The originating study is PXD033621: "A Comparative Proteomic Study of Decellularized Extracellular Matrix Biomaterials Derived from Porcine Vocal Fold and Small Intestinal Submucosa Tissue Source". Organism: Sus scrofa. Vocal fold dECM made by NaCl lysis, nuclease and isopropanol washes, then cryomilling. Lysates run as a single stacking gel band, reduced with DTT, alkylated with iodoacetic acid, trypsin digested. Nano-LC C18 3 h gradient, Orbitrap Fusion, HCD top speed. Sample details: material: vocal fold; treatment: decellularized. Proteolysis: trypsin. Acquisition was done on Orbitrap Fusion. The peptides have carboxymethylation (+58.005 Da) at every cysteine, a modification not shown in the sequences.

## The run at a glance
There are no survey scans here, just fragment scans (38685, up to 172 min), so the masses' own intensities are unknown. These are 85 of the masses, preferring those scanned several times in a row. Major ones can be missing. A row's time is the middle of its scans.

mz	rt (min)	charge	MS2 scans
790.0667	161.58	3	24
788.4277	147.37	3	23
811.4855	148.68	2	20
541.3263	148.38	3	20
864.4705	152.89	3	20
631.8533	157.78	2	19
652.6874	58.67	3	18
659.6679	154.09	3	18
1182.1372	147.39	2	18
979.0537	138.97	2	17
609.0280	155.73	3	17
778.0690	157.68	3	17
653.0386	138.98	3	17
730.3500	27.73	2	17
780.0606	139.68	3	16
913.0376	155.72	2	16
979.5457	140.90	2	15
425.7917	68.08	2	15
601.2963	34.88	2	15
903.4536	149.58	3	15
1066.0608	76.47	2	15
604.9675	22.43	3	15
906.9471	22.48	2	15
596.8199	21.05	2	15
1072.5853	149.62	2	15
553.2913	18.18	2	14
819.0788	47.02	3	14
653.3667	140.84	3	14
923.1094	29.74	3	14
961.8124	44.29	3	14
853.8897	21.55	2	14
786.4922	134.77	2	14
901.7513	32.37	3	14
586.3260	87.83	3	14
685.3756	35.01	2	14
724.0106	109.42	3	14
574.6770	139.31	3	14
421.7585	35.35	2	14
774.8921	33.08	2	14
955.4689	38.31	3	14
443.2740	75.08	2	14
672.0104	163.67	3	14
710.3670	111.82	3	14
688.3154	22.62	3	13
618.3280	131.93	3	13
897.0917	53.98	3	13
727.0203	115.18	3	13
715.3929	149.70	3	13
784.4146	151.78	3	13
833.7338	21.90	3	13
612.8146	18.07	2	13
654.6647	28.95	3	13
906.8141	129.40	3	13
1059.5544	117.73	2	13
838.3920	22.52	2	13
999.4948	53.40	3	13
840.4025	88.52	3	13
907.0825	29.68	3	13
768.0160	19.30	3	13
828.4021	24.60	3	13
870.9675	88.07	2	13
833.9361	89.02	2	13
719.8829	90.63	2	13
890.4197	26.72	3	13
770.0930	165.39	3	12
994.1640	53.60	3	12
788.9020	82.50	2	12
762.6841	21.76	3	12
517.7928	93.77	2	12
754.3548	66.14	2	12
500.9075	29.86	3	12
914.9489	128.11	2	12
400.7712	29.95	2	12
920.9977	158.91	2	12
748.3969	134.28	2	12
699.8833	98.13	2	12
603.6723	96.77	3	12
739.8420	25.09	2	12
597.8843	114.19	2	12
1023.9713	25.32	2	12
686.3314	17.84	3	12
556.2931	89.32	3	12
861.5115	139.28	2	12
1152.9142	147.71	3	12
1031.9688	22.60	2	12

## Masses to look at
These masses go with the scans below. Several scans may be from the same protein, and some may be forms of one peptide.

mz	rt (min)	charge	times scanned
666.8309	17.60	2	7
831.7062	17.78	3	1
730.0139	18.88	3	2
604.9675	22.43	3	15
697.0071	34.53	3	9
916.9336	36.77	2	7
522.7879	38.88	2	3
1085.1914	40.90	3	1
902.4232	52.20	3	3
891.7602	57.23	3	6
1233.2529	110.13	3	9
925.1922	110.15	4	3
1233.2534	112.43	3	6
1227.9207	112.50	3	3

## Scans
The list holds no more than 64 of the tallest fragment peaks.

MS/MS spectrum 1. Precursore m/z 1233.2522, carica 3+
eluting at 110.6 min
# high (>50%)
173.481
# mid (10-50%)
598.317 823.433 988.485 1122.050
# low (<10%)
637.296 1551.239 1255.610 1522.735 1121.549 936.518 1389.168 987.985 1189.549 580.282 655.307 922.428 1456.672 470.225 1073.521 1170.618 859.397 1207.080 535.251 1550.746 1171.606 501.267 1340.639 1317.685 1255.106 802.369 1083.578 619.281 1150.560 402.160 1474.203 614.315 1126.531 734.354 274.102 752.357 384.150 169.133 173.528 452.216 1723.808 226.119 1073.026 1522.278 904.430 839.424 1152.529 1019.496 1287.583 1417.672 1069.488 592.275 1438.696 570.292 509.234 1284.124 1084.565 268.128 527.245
Fragment ions: 501.267 y_4+; 598.317 y_5+; 823.433 y_7+; 936.518 y_8+; 1083.578 y_9+; 1170.618 y_10+; 1317.685 y_11+; 987.985 y_18++; 1073.026 y_20++; 1121.549 y_21++; 1255.106 y_24++; 1550.746 y_31++; 274.102 b_3+; 402.160 b_5+; 655.307 b_8+; 752.357 b_9+; 922.428 b_11+; 1189.549 b_14+; 1456.672 b_17+; 1723.808 b_20+; 384.150 b_5-H2O+; 637.296 b_8-H2O+; 734.354 b_9-H2O+; 226.119 int PQ; 268.128 int GPP[Oxidation]; 452.216 int PPQE; 509.234 int P[Oxidation]GPPSG; 535.251 int PP[Oxidation]GPP[Oxidation]G; 988.485 y_18++ 13C; 1073.521 y_20++ 13C; 1122.050 y_21++ 13C; 1551.239 y_31++ 13C
Ranking:
1) TGDAGPVGPP[Oxidation]GPP[Oxidation]GPP[Oxidation]GPP[Oxidation]GPPSGGFDFSFLPQPPQEK - 35%
Protein: Collagen type I alpha 1 chain (COL1A1, A0A8D1NJM6), if the peptide is right

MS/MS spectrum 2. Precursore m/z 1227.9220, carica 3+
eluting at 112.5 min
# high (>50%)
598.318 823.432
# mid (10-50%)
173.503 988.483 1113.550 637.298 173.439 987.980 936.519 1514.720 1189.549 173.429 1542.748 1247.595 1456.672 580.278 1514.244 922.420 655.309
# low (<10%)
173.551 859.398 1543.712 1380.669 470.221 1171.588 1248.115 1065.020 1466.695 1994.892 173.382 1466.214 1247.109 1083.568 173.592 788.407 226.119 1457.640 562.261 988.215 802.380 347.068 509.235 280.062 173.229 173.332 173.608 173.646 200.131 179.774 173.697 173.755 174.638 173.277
Fragment ions: 598.318 y_5+; 823.432 y_7+; 936.519 y_8+; 1083.568 y_9+; 987.980 y_18++; 1065.020 y_20++; 1113.550 y_21++; 1247.109 y_24++; 1380.669 y_27++; 1514.244 y_30++; 1542.748 y_31++; 655.309 b_8+; 922.420 b_11+; 1189.549 b_14+; 1456.672 b_17+; 580.278 b_7-H2O+; 637.298 b_8-H2O+; 226.119 int PQ; 988.483 y_18++ 13C
Ranking:
1) TGDAGPVGPP[Oxidation]GP[Oxidation]PGP[Oxidation]PGPPGPPSGGFDFSFLPQPPQEK - 10%
2) TGDAGPVGP[Oxidation]PGPP[Oxidation]GP[Oxidation]PGPPGPPSGGFDFSFLPQPPQEK - 10%
3) TGDAGPVGP[Oxidation]PGP[Oxidation]PGPP[Oxidation]GPPGPPSGGFDFSFLPQPPQEK - 10%
Localization is not certain.
Protein: Collagen type I alpha 1 chain (COL1A1, A0A8D1NJM6), if the peptide is right

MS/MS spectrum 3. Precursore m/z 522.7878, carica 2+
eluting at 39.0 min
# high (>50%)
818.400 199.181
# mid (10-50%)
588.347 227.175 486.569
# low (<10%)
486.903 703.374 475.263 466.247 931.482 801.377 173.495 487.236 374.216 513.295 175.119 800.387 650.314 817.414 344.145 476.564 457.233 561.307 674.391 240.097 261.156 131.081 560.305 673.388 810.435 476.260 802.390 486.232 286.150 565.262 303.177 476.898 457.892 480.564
Fragment ions: 175.119 y_1+; 703.374 y_6+; 818.400 y_7+; 931.482 y_8+; 466.247 y_8++; 227.175 b_2+; 800.387 y_7-H2O+; 801.377 y_7-NH3+; 199.181 a_2+
Ranking:
1) ILDEQTVAR - 99%
Protein: E3 ubiquitin-protein ligase NEURL1 (NEURL1, A0A8D1VL80)

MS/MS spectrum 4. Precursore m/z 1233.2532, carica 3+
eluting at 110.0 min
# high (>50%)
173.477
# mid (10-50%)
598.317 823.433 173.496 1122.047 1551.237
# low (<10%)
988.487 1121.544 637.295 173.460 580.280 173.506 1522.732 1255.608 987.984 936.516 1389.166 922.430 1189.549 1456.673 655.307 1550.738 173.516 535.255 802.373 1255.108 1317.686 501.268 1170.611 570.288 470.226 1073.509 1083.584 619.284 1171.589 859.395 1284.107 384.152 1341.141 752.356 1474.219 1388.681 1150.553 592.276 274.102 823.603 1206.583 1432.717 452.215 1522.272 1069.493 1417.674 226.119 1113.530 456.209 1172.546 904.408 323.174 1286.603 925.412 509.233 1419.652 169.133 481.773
Fragment ions: 501.268 y_4+; 598.317 y_5+; 823.433 y_7+; 936.516 y_8+; 1083.584 y_9+; 1170.611 y_10+; 1317.686 y_11+; 1432.717 y_12+; 987.984 y_18++; 1121.544 y_21++; 1206.583 y_23++; 1255.108 y_24++; 1388.681 y_27++; 1550.738 y_31++; 274.102 b_3+; 655.307 b_8+; 752.356 b_9+; 922.430 b_11+; 1189.549 b_14+; 1286.603 b_15+; 1456.673 b_17+; 384.152 b_5-H2O+; 580.280 b_7-H2O+; 637.295 b_8-H2O+; 226.119 int AGP; 323.174 int PQP; 452.215 int PPQE; 509.233 int P[Oxidation]GPPSG; 535.255 int PP[Oxidation]GPP[Oxidation]G; 988.487 y_18++ 13C; 1122.047 y_21++ 13C; 1255.608 y_24++ 13C; 1551.237 y_31++ 13C
Ranking:
1) TGDAGPVGPP[Oxidation]GPP[Oxidation]GPP[Oxidation]GPP[Oxidation]GPPSGGFDFSFLPQPPQEK - 35%
Protein: Collagen type I alpha 1 chain (COL1A1, A0A8D1NJM6), if the peptide is right

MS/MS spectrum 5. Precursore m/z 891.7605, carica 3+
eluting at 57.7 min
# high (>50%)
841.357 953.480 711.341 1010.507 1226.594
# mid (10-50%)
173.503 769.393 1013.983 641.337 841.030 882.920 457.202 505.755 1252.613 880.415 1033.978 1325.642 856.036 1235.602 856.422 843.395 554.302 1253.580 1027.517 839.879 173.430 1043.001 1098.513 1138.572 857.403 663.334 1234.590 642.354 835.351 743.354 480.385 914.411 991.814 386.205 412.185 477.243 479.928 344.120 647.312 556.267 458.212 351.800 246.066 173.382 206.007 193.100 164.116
Fragment ions: 554.302 y_6+; 641.337 y_7+; 769.393 y_9+; 856.422 y_10+; 953.480 y_11+; 477.243 y_11++; 1010.507 y_12+; 505.755 y_12++; 1138.572 y_13+; 711.341 y_16++; 880.415 y_20++; 1013.983 y_23++; 647.312 b_7+; 857.403 b_9+; 1252.613 b_14+; 1033.978 y_24-NH3++; 1226.594 y_28-NH3++; 1234.590 b_14-H2O+; 386.205 int SGLQ; 412.185 int PGEQ; 457.202 int PSGASG; 1235.602 b_14-H2O+ 13C
Ranking:
1) GFSGLQGPP[Oxidation]GPPGSPGEQGPSGASGPAGPR - 20%
2) GFSGLQGPPGPP[Oxidation]GSPGEQGPSGASGPAGPR - 15%
Localization is not certain.
Protein: Collagen type I alpha 1 chain (COL1A1, A0A8D1NJM6), if the peptide is right

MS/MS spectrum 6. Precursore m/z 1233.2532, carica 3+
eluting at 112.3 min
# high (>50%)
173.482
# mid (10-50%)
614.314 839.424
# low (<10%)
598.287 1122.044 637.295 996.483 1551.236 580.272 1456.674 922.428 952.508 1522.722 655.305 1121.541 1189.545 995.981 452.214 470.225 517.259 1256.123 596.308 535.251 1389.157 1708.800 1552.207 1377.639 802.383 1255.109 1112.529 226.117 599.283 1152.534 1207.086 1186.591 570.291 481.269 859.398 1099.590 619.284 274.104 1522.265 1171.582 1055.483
Fragment ions: 517.259 y_4+; 614.314 y_5+; 839.424 y_7+; 952.508 y_8+; 1099.590 y_9+; 995.981 y_18++; 1121.541 y_21++; 1255.109 y_24++; 274.104 b_3+; 598.287 b_7+; 655.305 b_8+; 922.428 b_11+; 1189.545 b_14+; 1456.674 b_17+; 596.308 y_5-H2O+; 1112.529 y_21-H2O++; 580.272 b_7-H2O+; 637.295 b_8-H2O+; 570.291 a_7+; 226.117 int AGP; 535.251 int PP[Oxidation]GPP[Oxidation]G; 996.483 y_18++ 13C; 1122.044 y_21++ 13C
Ranking:
1) TGDAGPVGPP[Oxidation]GPP[Oxidation]GP[Oxidation]PGPPGPPSGGFDFSFLPQPP[Oxidation]QEK - 20%
2) TGDAGPVGP[Oxidation]PGPP[Oxidation]GPP[Oxidation]GPPGPPSGGFDFSFLPQPP[Oxidation]QEK - 20%
Localization is not certain.
Protein: Collagen type I alpha 1 chain (COL1A1, A0A8D1NJM6), if the peptide is right

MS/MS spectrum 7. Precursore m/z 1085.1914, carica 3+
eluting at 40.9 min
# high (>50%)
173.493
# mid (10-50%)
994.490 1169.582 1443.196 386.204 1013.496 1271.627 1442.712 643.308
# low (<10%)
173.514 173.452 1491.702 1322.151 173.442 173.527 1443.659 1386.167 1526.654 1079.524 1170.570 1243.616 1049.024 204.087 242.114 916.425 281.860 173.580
Fragment ions: 1013.496 y_23++; 1049.024 y_24++; 1169.582 y_27++; 1322.151 y_30++; 1386.167 y_32++; 1442.712 y_33++; 916.425 b_11+; 1271.627 b_30++; 1079.524 parent-NH3+++; 242.114 int P[Oxidation]GA
Ranking:
1) GSAGPP[Oxidation]GATGFP[Oxidation]GAAGRVGPPGPSGNAGPP[Oxidation]GP[Oxidation]P[Oxidation]GPAGK - 10%
2) GSAGPP[Oxidation]GATGFP[Oxidation]GAAGRVGP[Oxidation]P[Oxidation]GPSGNAGPPGPP[Oxidation]GPAGK - 10%
3) GSAGPP[Oxidation]GATGFP[Oxidation]GAAGRVGP[Oxidation]PGPSGNAGPP[Oxidation]GPP[Oxidation]GPAGK - 10%
4) GSAGPP[Oxidation]GATGFP[Oxidation]GAAGRVGPP[Oxidation]GPSGNAGPPGP[Oxidation]P[Oxidation]GPAGK - 10%
Localization is not certain.
Protein: Collagen type I alpha 1 chain (COL1A1, A0A8D1NJM6), if the peptide is right

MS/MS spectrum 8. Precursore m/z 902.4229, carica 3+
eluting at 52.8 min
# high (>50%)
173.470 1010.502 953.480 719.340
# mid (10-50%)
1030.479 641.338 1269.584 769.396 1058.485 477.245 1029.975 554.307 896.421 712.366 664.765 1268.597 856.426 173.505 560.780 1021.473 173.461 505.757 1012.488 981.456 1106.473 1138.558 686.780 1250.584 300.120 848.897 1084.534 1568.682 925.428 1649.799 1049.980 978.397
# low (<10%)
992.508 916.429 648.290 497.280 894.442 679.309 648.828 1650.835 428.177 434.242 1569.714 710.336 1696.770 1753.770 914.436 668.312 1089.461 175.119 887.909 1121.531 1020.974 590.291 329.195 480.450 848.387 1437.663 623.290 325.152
Fragment ions: 175.119 y_1+; 329.195 y_3+; 497.280 y_5+; 554.307 y_6+; 641.338 y_7+; 712.366 y_8+; 769.396 y_9+; 856.426 y_10+; 953.480 y_11+; 477.245 y_11++; 1010.502 y_12+; 505.757 y_12++; 1138.558 y_13+; 1437.663 y_16+; 719.340 y_16++; 896.421 y_20++; 981.456 y_22++; 1029.975 y_23++; 1058.485 y_24++; 590.291 b_6+; 914.436 b_10+; 1268.597 b_14+; 992.508 y_12-H2O+; 1121.531 y_13-NH3+; 560.780 y_13-H2O++; 710.336 y_16-H2O++; 887.909 y_20-NH3++; 916.429 y_21-NH3++; 1020.974 y_23-H2O++; 1021.473 y_23-NH3++; 1049.980 y_24-NH3++; 1250.584 b_14-H2O+; 300.120 int P[Oxidation]GE; 325.152 int GPP[Oxidation]G; 428.177 int P[Oxidation]GEQ; 1030.479 y_23++ 13C
Ranking:
1) GFSGLQGPP[Oxidation]GPP[Oxidation]GSP[Oxidation]GEQGPSGASGPAGPR - 70%
Protein: Collagen type I alpha 1 chain (COL1A1, A0A8D1NJM6), if the peptide is right

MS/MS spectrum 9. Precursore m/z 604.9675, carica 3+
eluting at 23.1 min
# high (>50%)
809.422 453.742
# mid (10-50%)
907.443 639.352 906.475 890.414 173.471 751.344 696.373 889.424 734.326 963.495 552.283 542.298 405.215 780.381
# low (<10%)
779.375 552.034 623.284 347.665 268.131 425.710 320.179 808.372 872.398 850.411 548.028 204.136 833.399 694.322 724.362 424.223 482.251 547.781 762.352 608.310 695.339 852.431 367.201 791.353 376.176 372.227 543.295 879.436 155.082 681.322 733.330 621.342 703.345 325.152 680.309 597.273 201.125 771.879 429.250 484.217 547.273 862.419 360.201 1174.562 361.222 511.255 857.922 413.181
Fragment ions: 204.136 y_2+; 372.227 y_4+; 429.250 y_5+; 542.298 y_6+; 639.352 y_7+; 320.179 y_7++; 696.373 y_8+; 809.422 y_9+; 405.215 y_9++; 906.475 y_10+; 453.742 y_10++; 963.495 y_11+; 482.251 y_11++; 780.381 y_18++; 367.201 b_4+; 424.223 b_5+; 608.310 b_7+; 779.375 b_9+; 850.411 b_10+; 1174.562 b_14+; 762.352 b_9-NH3+; 889.424 b_11-H2O+; 890.414 b_11-NH3+; 155.082 int GP; 268.131 int GPP[Oxidation]; 325.152 int GPP[Oxidation]G; 484.217 int PSGNAG
Ranking:
1) VGPP[Oxidation]GPSGNAGPP[Oxidation]GPP[Oxidation]GPAGK - 85%
Protein: Collagen type I alpha 1 chain (COL1A1, A0A8D1NJM6)

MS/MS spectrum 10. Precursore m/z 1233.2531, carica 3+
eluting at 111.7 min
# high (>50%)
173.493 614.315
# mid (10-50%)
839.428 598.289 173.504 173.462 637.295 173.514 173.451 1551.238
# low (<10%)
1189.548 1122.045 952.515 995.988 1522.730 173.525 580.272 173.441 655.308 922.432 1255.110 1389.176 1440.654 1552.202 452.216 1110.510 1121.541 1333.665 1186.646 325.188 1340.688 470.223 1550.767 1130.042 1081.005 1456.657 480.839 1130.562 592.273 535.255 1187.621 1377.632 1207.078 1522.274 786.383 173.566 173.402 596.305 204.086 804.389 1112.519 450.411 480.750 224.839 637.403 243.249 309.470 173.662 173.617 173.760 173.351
Fragment ions: 614.315 y_5+; 839.428 y_7+; 952.515 y_8+; 1333.665 y_11+; 995.988 y_18++; 1081.005 y_20++; 1255.110 y_24++; 1550.767 y_31++; 598.289 b_7+; 655.308 b_8+; 922.432 b_11+; 1189.548 b_14+; 1440.654 b_17+; 596.305 y_5-H2O+; 580.272 b_7-H2O+; 637.295 b_8-H2O+; 325.188 int AGPV; 452.216 int P[Oxidation]GPPS; 535.255 int PP[Oxidation]GP[Oxidation]PG
Ranking:
1) TGDAGPVGPP[Oxidation]GP[Oxidation]PGPPGPP[Oxidation]GPPSGGFDFSFLPQP[Oxidation]PQEK - 15%
2) TGDAGPVGP[Oxidation]PGPP[Oxidation]GPPGPP[Oxidation]GPPSGGFDFSFLPQP[Oxidation]PQEK - 15%
3) TGDAGPVGP[Oxidation]PGP[Oxidation]PGPP[Oxidation]GPPGPPSGGFDFSFLPQP[Oxidation]PQEK - 5%
Localization is not certain.
Protein: Collagen type I alpha 1 chain (COL1A1, A0A8D1NJM6), if the peptide is right

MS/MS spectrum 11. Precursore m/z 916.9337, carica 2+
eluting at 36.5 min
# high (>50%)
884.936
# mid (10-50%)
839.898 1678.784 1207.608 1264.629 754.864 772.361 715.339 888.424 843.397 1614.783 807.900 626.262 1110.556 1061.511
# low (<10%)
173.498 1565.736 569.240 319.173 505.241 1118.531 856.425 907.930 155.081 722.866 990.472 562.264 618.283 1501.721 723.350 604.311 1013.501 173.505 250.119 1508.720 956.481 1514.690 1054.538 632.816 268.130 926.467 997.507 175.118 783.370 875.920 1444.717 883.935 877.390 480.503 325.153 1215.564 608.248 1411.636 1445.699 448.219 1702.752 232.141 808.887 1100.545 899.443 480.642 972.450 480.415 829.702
Fragment ions: 175.118 y_1+; 232.141 y_2+; 319.173 y_3+; 448.219 y_4+; 505.241 y_5+; 618.283 y_6+; 715.339 y_7+; 772.361 y_8+; 843.397 y_9+; 956.481 y_10+; 1013.501 y_11+; 1110.556 y_12+; 1207.608 y_13+; 604.311 y_13++; 1264.629 y_14+; 632.816 y_14++; 1508.720 y_16+; 754.864 y_16++; 1565.736 y_17+; 783.370 y_17++; 1678.784 y_18+; 839.898 y_18++; 888.424 y_19++; 155.081 b_2+; 268.130 b_3+; 325.153 b_4+; 569.240 b_6+; 626.262 b_7+; 877.390 b_10+; 990.472 b_11+; 1061.511 b_12+; 1118.531 b_13+; 1514.690 b_17+; 1444.717 y_16-CH4SO+; 722.866 y_16-CH4SO++; 1614.783 y_18-CH4SO+; 807.900 y_18-CH4SO++; 856.425 y_19-CH4SO++; 250.119 b_3-H2O+; 562.264 b_7-CH4SO+; 608.248 b_7-H2O+; 997.507 b_12-CH4SO+; 1054.538 b_13-CH4SO+; 884.936 parent-CH4SO++; 907.930 parent-H2O++
Ranking:
1) GPP[Oxidation]GPM[Oxidation]GPPGLAGPP[Oxidation]GESGR - 65%
2) GPP[Oxidation]GP[Oxidation]MGPPGLAGPP[Oxidation]GESGR - 25%
Localization is not certain.
Protein: Collagen type I alpha 1 chain (COL1A1, A0A8D1NJM6)

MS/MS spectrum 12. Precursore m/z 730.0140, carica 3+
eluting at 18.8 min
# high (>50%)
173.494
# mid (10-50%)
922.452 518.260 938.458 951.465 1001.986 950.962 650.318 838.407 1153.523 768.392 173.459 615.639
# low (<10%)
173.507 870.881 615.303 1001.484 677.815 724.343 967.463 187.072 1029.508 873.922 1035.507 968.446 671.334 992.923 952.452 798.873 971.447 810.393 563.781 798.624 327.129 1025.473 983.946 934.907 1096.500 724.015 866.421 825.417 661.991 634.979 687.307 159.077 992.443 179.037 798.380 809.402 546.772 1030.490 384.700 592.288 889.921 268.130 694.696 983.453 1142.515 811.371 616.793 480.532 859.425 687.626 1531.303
Fragment ions: 671.334 y_7+; 768.392 y_8+; 384.700 y_8++; 825.417 y_9+; 938.458 y_10+; 1035.507 y_11+; 518.260 y_11++; 546.772 y_12++; 838.407 y_18++; 873.922 y_19++; 922.452 y_20++; 950.962 y_21++; 1001.484 y_22++; 187.072 b_2+; 1025.473 b_11+; 1096.500 b_12+; 1153.523 b_13+; 327.129 b_4-H2O+; 616.793 b_14-H2O++; 159.077 a_2+; 724.015 parent-H2O+++; 724.343 parent-NH3+++; 268.130 int GPP[Oxidation]; 951.465 y_21++ 13C; 1001.986 y_22++ 13C
Ranking:
1) GETGPAGRP[Oxidation]GEAGPP[Oxidation]GPP[Oxidation]GPAGEK - 35%
Protein: Collagen type I alpha 1 chain (COL1A1, A0A8D1NJM6), if the peptide is right

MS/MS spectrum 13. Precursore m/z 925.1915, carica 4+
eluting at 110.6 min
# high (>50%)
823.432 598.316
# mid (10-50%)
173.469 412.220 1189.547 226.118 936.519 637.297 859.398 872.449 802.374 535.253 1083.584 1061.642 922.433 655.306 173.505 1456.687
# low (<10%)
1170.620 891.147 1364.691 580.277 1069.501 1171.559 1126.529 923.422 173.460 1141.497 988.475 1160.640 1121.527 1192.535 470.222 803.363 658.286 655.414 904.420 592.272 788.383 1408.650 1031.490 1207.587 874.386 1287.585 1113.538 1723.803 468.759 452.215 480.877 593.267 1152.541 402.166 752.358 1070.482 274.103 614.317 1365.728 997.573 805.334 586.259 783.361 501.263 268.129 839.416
Fragment ions: 501.263 y_4+; 598.316 y_5+; 823.432 y_7+; 412.220 y_7++; 936.519 y_8+; 468.759 y_8++; 1083.584 y_9+; 1170.620 y_10+; 1121.527 y_21++; 274.103 b_3+; 402.166 b_5+; 655.306 b_8+; 752.358 b_9+; 922.433 b_11+; 1189.547 b_14+; 1456.687 b_17+; 1723.803 b_20+; 1408.650 y_28-NH3++; 580.277 b_7-H2O+; 637.297 b_8-H2O+; 904.420 b_11-H2O+; 1171.559 b_14-H2O+; 226.118 int PQ; 268.129 int GPP[Oxidation]; 452.215 int PPQE; 535.253 int PP[Oxidation]GPP[Oxidation]G
Ranking:
1) TGDAGPVGPP[Oxidation]GPP[Oxidation]GPP[Oxidation]GP[Oxidation]PGPPSGGFDFSFLPQPPQEK - 15%
2) TGDAGPVGPP[Oxidation]GPP[Oxidation]GP[Oxidation]PGPP[Oxidation]GPPSGGFDFSFLPQPPQEK - 15%
3) TGDAGPVGPP[Oxidation]GPP[Oxidation]GP[Oxidation]P[Oxidation]GPPGPPSGGFDFSFLPQPPQEK - 5%
Localization is not certain.
Protein: Collagen type I alpha 1 chain (COL1A1, A0A8D1NJM6), if the peptide is right

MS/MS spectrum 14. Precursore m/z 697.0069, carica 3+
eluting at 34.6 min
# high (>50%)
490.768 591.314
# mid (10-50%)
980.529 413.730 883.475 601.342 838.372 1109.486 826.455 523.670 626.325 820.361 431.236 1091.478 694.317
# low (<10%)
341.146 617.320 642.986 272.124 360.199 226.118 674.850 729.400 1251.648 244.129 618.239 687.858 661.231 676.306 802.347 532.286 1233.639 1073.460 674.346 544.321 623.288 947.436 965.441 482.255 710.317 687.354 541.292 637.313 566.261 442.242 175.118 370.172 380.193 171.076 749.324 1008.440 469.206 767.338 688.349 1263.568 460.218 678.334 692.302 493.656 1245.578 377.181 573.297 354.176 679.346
Fragment ions: 175.118 y_1+; 360.199 y_3+; 431.236 y_4+; 544.321 y_5+; 601.342 y_6+; 729.400 y_7+; 826.455 y_8+; 413.730 y_8++; 883.475 y_9+; 442.242 y_9++; 980.529 y_10+; 490.768 y_10++; 541.292 y_11++; 1251.648 y_13+; 626.325 y_13++; 370.172 b_5+; 710.317 b_9+; 767.338 b_10+; 838.372 b_11+; 1008.440 b_13+; 1109.486 b_14+; 1263.568 b_16+; 482.255 y_10-NH3++; 532.286 y_11-H2O++; 1233.639 y_13-H2O+; 617.320 y_13-H2O++; 692.302 b_9-H2O+; 749.324 b_10-H2O+; 820.361 b_11-H2O+; 1091.478 b_14-H2O+; 171.076 int P[Oxidation]G; 226.118 int PQ; 272.124 int P[Oxidation]GT; 341.146 int PGAD; 380.193 int PGPQ
Ranking:
1) GSPGADGPAGAP[Oxidation]GTPGPQGIAGQR - 75%
Protein: Collagen type I alpha 1 chain (COL1A1, A0A8D1NJM6), if the peptide is right

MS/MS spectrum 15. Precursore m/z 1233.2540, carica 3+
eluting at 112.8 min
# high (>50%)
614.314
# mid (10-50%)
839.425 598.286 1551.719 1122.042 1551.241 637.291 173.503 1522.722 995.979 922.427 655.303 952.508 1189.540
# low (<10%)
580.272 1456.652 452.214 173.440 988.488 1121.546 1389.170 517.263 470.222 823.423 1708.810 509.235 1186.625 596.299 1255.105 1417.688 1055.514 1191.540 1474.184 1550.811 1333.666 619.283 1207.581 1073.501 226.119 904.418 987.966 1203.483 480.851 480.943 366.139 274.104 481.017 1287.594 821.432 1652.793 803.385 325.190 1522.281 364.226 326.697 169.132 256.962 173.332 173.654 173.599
Fragment ions: 517.263 y_4+; 614.314 y_5+; 839.425 y_7+; 952.508 y_8+; 1333.666 y_11+; 1652.793 y_14+; 995.979 y_18++; 1121.546 y_21++; 1255.105 y_24++; 274.104 b_3+; 598.286 b_7+; 655.303 b_8+; 922.427 b_11+; 1189.540 b_14+; 596.299 y_5-H2O+; 580.272 b_7-H2O+; 637.291 b_8-H2O+; 904.418 b_11-H2O+; 226.119 int PQ; 325.190 int AGPV; 1122.042 y_21++ 13C
Ranking:
1) TGDAGPVGPP[Oxidation]GP[Oxidation]PGP[Oxidation]PGPPGPPSGGFDFSFLPQPP[Oxidation]QEK - 10%
2) TGDAGPVGP[Oxidation]PGPP[Oxidation]GP[Oxidation]PGPPGPPSGGFDFSFLPQPP[Oxidation]QEK - 10%
3) TGDAGPVGP[Oxidation]PGP[Oxidation]PGPP[Oxidation]GPPGPPSGGFDFSFLPQPP[Oxidation]QEK - 10%
Localization is not certain.
Protein: Collagen type I alpha 1 chain (COL1A1, A0A8D1NJM6), if the peptide is right

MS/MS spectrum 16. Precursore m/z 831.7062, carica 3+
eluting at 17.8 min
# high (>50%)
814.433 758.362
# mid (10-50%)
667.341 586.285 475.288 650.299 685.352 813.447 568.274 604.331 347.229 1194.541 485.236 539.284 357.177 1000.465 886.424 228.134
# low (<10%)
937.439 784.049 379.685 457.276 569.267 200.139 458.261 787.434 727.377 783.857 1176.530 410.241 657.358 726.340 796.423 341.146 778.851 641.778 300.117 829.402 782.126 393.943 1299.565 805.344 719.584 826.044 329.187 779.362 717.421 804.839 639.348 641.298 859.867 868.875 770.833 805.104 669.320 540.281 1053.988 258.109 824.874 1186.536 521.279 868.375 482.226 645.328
Fragment ions: 758.362 y_7+; 379.685 y_7++; 829.402 y_8+; 886.424 y_9+; 1000.465 y_10+; 1186.536 y_12+; 1299.565 y_13+; 650.299 y_13++; 778.851 y_16++; 937.439 b_11+; 1194.541 b_14+; 868.375 b_20++; 641.778 y_13-NH3++; 1176.530 b_14-H2O+; 859.867 b_20-NH3++; 826.044 parent-NH3+++; 258.109 int P[Oxidation]GS; 300.117 int GEP[Oxidation]; 341.146 int DAGP; 868.875 b_20++ 13C
Ranking:
1) GDAGPAGPKGEP[Oxidation]GSP[Oxidation]GENGAP[Oxidation]GQMGPR - 30%
2) GDAGPAGPKGEP[Oxidation]GSP[Oxidation]GENGAPGQM[Oxidation]GPR - 5%
Localization is not certain.
Protein: Collagen type I alpha 1 chain (COL1A1, A0A8D1NJM6), if the peptide is right

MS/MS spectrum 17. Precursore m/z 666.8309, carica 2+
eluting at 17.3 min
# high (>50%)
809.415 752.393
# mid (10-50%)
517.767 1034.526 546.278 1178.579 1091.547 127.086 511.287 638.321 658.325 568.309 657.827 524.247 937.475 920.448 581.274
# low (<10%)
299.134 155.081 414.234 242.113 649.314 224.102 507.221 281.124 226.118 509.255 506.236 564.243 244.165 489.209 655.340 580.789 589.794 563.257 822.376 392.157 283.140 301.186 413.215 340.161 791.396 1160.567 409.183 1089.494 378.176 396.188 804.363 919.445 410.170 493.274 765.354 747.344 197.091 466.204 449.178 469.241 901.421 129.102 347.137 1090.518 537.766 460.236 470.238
Fragment ions: 244.165 y_2+; 301.186 y_3+; 414.234 y_4+; 511.287 y_5+; 568.309 y_6+; 655.340 y_7+; 752.393 y_8+; 809.415 y_9+; 937.475 y_10+; 469.241 y_10++; 1034.526 y_11+; 517.767 y_11++; 1091.547 y_12+; 546.278 y_12++; 1178.579 y_13+; 589.794 y_13++; 638.321 y_14++; 155.081 b_2+; 242.113 b_3+; 299.134 b_4+; 396.188 b_5+; 524.247 b_6+; 581.274 b_7+; 765.354 b_9+; 822.376 b_10+; 1089.494 b_13+; 129.102 y_1-H2O+; 920.448 y_10-NH3+; 460.236 y_10-H2O++; 509.255 y_11-NH3++; 537.766 y_12-NH3++; 1160.567 y_13-H2O+; 580.789 y_13-H2O++; 224.102 b_3-H2O+; 281.124 b_4-H2O+; 378.176 b_5-H2O+; 506.236 b_6-H2O+; 507.221 b_6-NH3+; 563.257 b_7-H2O+; 564.243 b_7-NH3+; 747.344 b_9-H2O+; 804.363 b_10-H2O+; 901.421 b_11-H2O+; 127.086 a_2+; 657.827 parent-H2O++; 226.118 int PQ; 283.140 int GPQ; 340.161 int GPQG; 658.325 parent-H2O++ 13C
Ranking:
1) GPSGPQGPSGPP[Oxidation]GPK - 90%
Protein: Collagen type I alpha 1 chain (COL1A1, A0A8D1NJM6)

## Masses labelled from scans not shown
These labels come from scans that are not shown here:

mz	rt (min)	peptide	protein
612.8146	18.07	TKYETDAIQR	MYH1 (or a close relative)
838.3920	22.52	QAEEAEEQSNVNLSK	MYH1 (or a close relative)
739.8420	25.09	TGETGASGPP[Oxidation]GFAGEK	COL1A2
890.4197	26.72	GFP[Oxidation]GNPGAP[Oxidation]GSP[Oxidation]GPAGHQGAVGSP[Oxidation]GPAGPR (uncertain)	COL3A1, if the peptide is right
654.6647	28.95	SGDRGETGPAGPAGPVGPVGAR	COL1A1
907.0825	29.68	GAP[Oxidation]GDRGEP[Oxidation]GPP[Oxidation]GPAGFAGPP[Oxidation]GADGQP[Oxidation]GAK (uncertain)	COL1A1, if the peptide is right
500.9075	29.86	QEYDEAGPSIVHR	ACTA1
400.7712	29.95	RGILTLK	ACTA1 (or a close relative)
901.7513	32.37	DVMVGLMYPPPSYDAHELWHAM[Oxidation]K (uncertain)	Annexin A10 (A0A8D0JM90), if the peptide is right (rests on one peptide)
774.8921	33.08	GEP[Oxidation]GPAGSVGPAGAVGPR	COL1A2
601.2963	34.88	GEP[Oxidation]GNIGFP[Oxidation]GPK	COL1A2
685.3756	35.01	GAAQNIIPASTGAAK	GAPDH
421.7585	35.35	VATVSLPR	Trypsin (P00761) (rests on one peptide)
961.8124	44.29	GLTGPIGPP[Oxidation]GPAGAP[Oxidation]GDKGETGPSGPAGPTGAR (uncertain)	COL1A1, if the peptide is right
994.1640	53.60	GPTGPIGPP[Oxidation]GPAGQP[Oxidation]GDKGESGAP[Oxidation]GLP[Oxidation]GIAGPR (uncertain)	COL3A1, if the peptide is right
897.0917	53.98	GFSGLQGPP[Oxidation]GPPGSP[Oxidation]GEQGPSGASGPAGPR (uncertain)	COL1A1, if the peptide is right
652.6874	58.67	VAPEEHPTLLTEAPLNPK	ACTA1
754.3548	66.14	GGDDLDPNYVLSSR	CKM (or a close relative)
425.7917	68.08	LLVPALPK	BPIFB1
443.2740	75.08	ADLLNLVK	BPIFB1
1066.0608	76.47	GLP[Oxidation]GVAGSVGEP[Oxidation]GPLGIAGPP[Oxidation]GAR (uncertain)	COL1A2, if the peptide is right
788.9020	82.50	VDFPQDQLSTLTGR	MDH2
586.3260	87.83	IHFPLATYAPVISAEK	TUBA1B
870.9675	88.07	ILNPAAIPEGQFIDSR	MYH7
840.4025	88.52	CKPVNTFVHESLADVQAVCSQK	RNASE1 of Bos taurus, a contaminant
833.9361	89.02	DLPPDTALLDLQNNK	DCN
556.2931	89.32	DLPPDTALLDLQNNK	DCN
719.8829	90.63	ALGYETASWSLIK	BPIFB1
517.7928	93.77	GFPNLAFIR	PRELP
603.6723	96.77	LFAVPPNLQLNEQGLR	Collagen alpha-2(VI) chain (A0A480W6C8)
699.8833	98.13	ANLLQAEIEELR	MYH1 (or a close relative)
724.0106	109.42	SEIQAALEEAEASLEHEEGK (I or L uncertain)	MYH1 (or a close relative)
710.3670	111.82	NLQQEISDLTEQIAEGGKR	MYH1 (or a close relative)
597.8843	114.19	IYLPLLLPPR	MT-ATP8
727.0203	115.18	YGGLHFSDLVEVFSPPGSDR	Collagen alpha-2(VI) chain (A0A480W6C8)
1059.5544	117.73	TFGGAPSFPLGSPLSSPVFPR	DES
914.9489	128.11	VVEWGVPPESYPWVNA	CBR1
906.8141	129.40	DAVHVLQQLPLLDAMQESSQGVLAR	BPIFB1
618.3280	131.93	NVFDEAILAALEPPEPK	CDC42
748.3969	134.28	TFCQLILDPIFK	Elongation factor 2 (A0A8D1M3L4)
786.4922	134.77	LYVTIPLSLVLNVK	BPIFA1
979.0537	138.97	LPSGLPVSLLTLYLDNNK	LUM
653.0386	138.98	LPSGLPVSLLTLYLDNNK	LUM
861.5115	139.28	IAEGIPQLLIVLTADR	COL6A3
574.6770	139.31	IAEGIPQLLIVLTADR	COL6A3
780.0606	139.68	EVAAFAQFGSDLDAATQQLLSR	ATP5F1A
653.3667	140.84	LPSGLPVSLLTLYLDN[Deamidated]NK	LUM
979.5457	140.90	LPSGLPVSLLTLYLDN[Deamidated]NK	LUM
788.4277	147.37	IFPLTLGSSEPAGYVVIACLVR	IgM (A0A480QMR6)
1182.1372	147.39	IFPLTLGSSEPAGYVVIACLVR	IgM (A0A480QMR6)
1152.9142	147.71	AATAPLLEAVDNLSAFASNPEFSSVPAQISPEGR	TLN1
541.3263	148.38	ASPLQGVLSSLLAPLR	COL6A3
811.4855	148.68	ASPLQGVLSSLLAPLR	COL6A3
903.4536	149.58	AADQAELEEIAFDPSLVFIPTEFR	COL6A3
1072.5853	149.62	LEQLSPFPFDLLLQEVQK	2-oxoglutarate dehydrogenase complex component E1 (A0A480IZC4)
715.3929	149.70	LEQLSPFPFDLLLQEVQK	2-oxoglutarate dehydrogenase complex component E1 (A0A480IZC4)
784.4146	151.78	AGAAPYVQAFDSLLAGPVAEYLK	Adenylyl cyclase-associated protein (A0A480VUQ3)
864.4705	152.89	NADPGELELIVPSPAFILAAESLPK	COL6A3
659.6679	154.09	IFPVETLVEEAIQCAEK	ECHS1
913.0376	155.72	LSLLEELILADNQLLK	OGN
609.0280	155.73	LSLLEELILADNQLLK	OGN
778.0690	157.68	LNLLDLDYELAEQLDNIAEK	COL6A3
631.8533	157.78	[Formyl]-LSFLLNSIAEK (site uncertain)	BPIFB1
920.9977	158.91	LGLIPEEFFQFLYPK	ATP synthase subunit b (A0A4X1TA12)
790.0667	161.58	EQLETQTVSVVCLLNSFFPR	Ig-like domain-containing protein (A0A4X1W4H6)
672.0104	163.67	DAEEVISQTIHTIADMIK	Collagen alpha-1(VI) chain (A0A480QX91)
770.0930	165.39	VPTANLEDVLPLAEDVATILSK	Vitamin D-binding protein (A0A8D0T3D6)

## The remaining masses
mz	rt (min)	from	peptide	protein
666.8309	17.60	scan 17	GPSGPQGPSGPP[Oxidation]GPK	COL1A1
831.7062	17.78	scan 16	GDAGPAGPKGEP[Oxidation]GSP[Oxidation]GENGAP[Oxidation]GQMGPR (only a guess)	COL1A1, if the peptide is right
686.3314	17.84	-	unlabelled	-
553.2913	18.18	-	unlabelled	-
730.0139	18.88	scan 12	GETGPAGRP[Oxidation]GEAGPP[Oxidation]GPP[Oxidation]GPAGEK (only a guess)	COL1A1, if the peptide is right
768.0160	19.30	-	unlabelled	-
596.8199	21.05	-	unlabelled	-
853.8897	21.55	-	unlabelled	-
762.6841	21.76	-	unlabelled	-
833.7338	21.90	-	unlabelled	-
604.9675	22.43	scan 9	VGPP[Oxidation]GPSGNAGPP[Oxidation]GPP[Oxidation]GPAGK	COL1A1
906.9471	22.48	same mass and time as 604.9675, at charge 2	VGPP[Oxidation]GPSGNAGPP[Oxidation]GPP[Oxidation]GPAGK	COL1A1
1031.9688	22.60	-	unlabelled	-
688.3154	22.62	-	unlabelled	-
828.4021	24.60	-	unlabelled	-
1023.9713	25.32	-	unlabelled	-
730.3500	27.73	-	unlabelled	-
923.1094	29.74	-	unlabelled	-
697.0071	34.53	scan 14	GSPGADGPAGAP[Oxidation]GTPGPQGIAGQR (uncertain)	COL1A1, if the peptide is right
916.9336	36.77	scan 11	GPP[Oxidation]GPM[Oxidation]GPPGLAGPP[Oxidation]GESGR (site uncertain)	COL1A1
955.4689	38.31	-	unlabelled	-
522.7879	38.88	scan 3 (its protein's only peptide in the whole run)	ILDEQTVAR	NEURL1 (rests on one peptide)
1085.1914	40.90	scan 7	GSAGPP[Oxidation]GATGFP[Oxidation]GAAGRVGPPGPSGNAGPP[Oxidation]GP[Oxidation]P[Oxidation]GPAGK (only a guess)	COL1A1, if the peptide is right
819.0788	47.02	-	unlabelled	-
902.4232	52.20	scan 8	GFSGLQGPP[Oxidation]GPP[Oxidation]GSP[Oxidation]GEQGPSGASGPAGPR (uncertain)	COL1A1, if the peptide is right
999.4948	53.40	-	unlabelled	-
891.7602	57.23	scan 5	GFSGLQGPP[Oxidation]GPPGSPGEQGPSGASGPAGPR (only a guess)	COL1A1, if the peptide is right
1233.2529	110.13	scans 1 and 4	TGDAGPVGPP[Oxidation]GPP[Oxidation]GPP[Oxidation]GPP[Oxidation]GPPSGGFDFSFLPQPPQEK (only a guess)	COL1A1, if the peptide is right
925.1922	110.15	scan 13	TGDAGPVGPP[Oxidation]GPP[Oxidation]GPP[Oxidation]GP[Oxidation]PGPPSGGFDFSFLPQPPQEK (only a guess)	COL1A1, if the peptide is right
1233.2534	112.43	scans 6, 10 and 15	TGDAGPVGPP[Oxidation]GPP[Oxidation]GP[Oxidation]PGPPGPPSGGFDFSFLPQPP[Oxidation]QEK (only a guess)	COL1A1, if the peptide is right
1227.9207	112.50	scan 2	TGDAGPVGPP[Oxidation]GP[Oxidation]PGP[Oxidation]PGPPGPPSGGFDFSFLPQPPQEK (only a guess)	COL1A1, if the peptide is right

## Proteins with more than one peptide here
- Scans 9, 11 and 17: 3 peptides of Collagen type I alpha 1 chain (COL1A1, A0A8D1NJM6). These scans cover residues 418-432, 885-905 and 997-1016 of its 1486 residues. Scans 1, 2, 4, 5, 6, 7, 8, 10, 12, 13, 14, 15 and 16 may belong here too.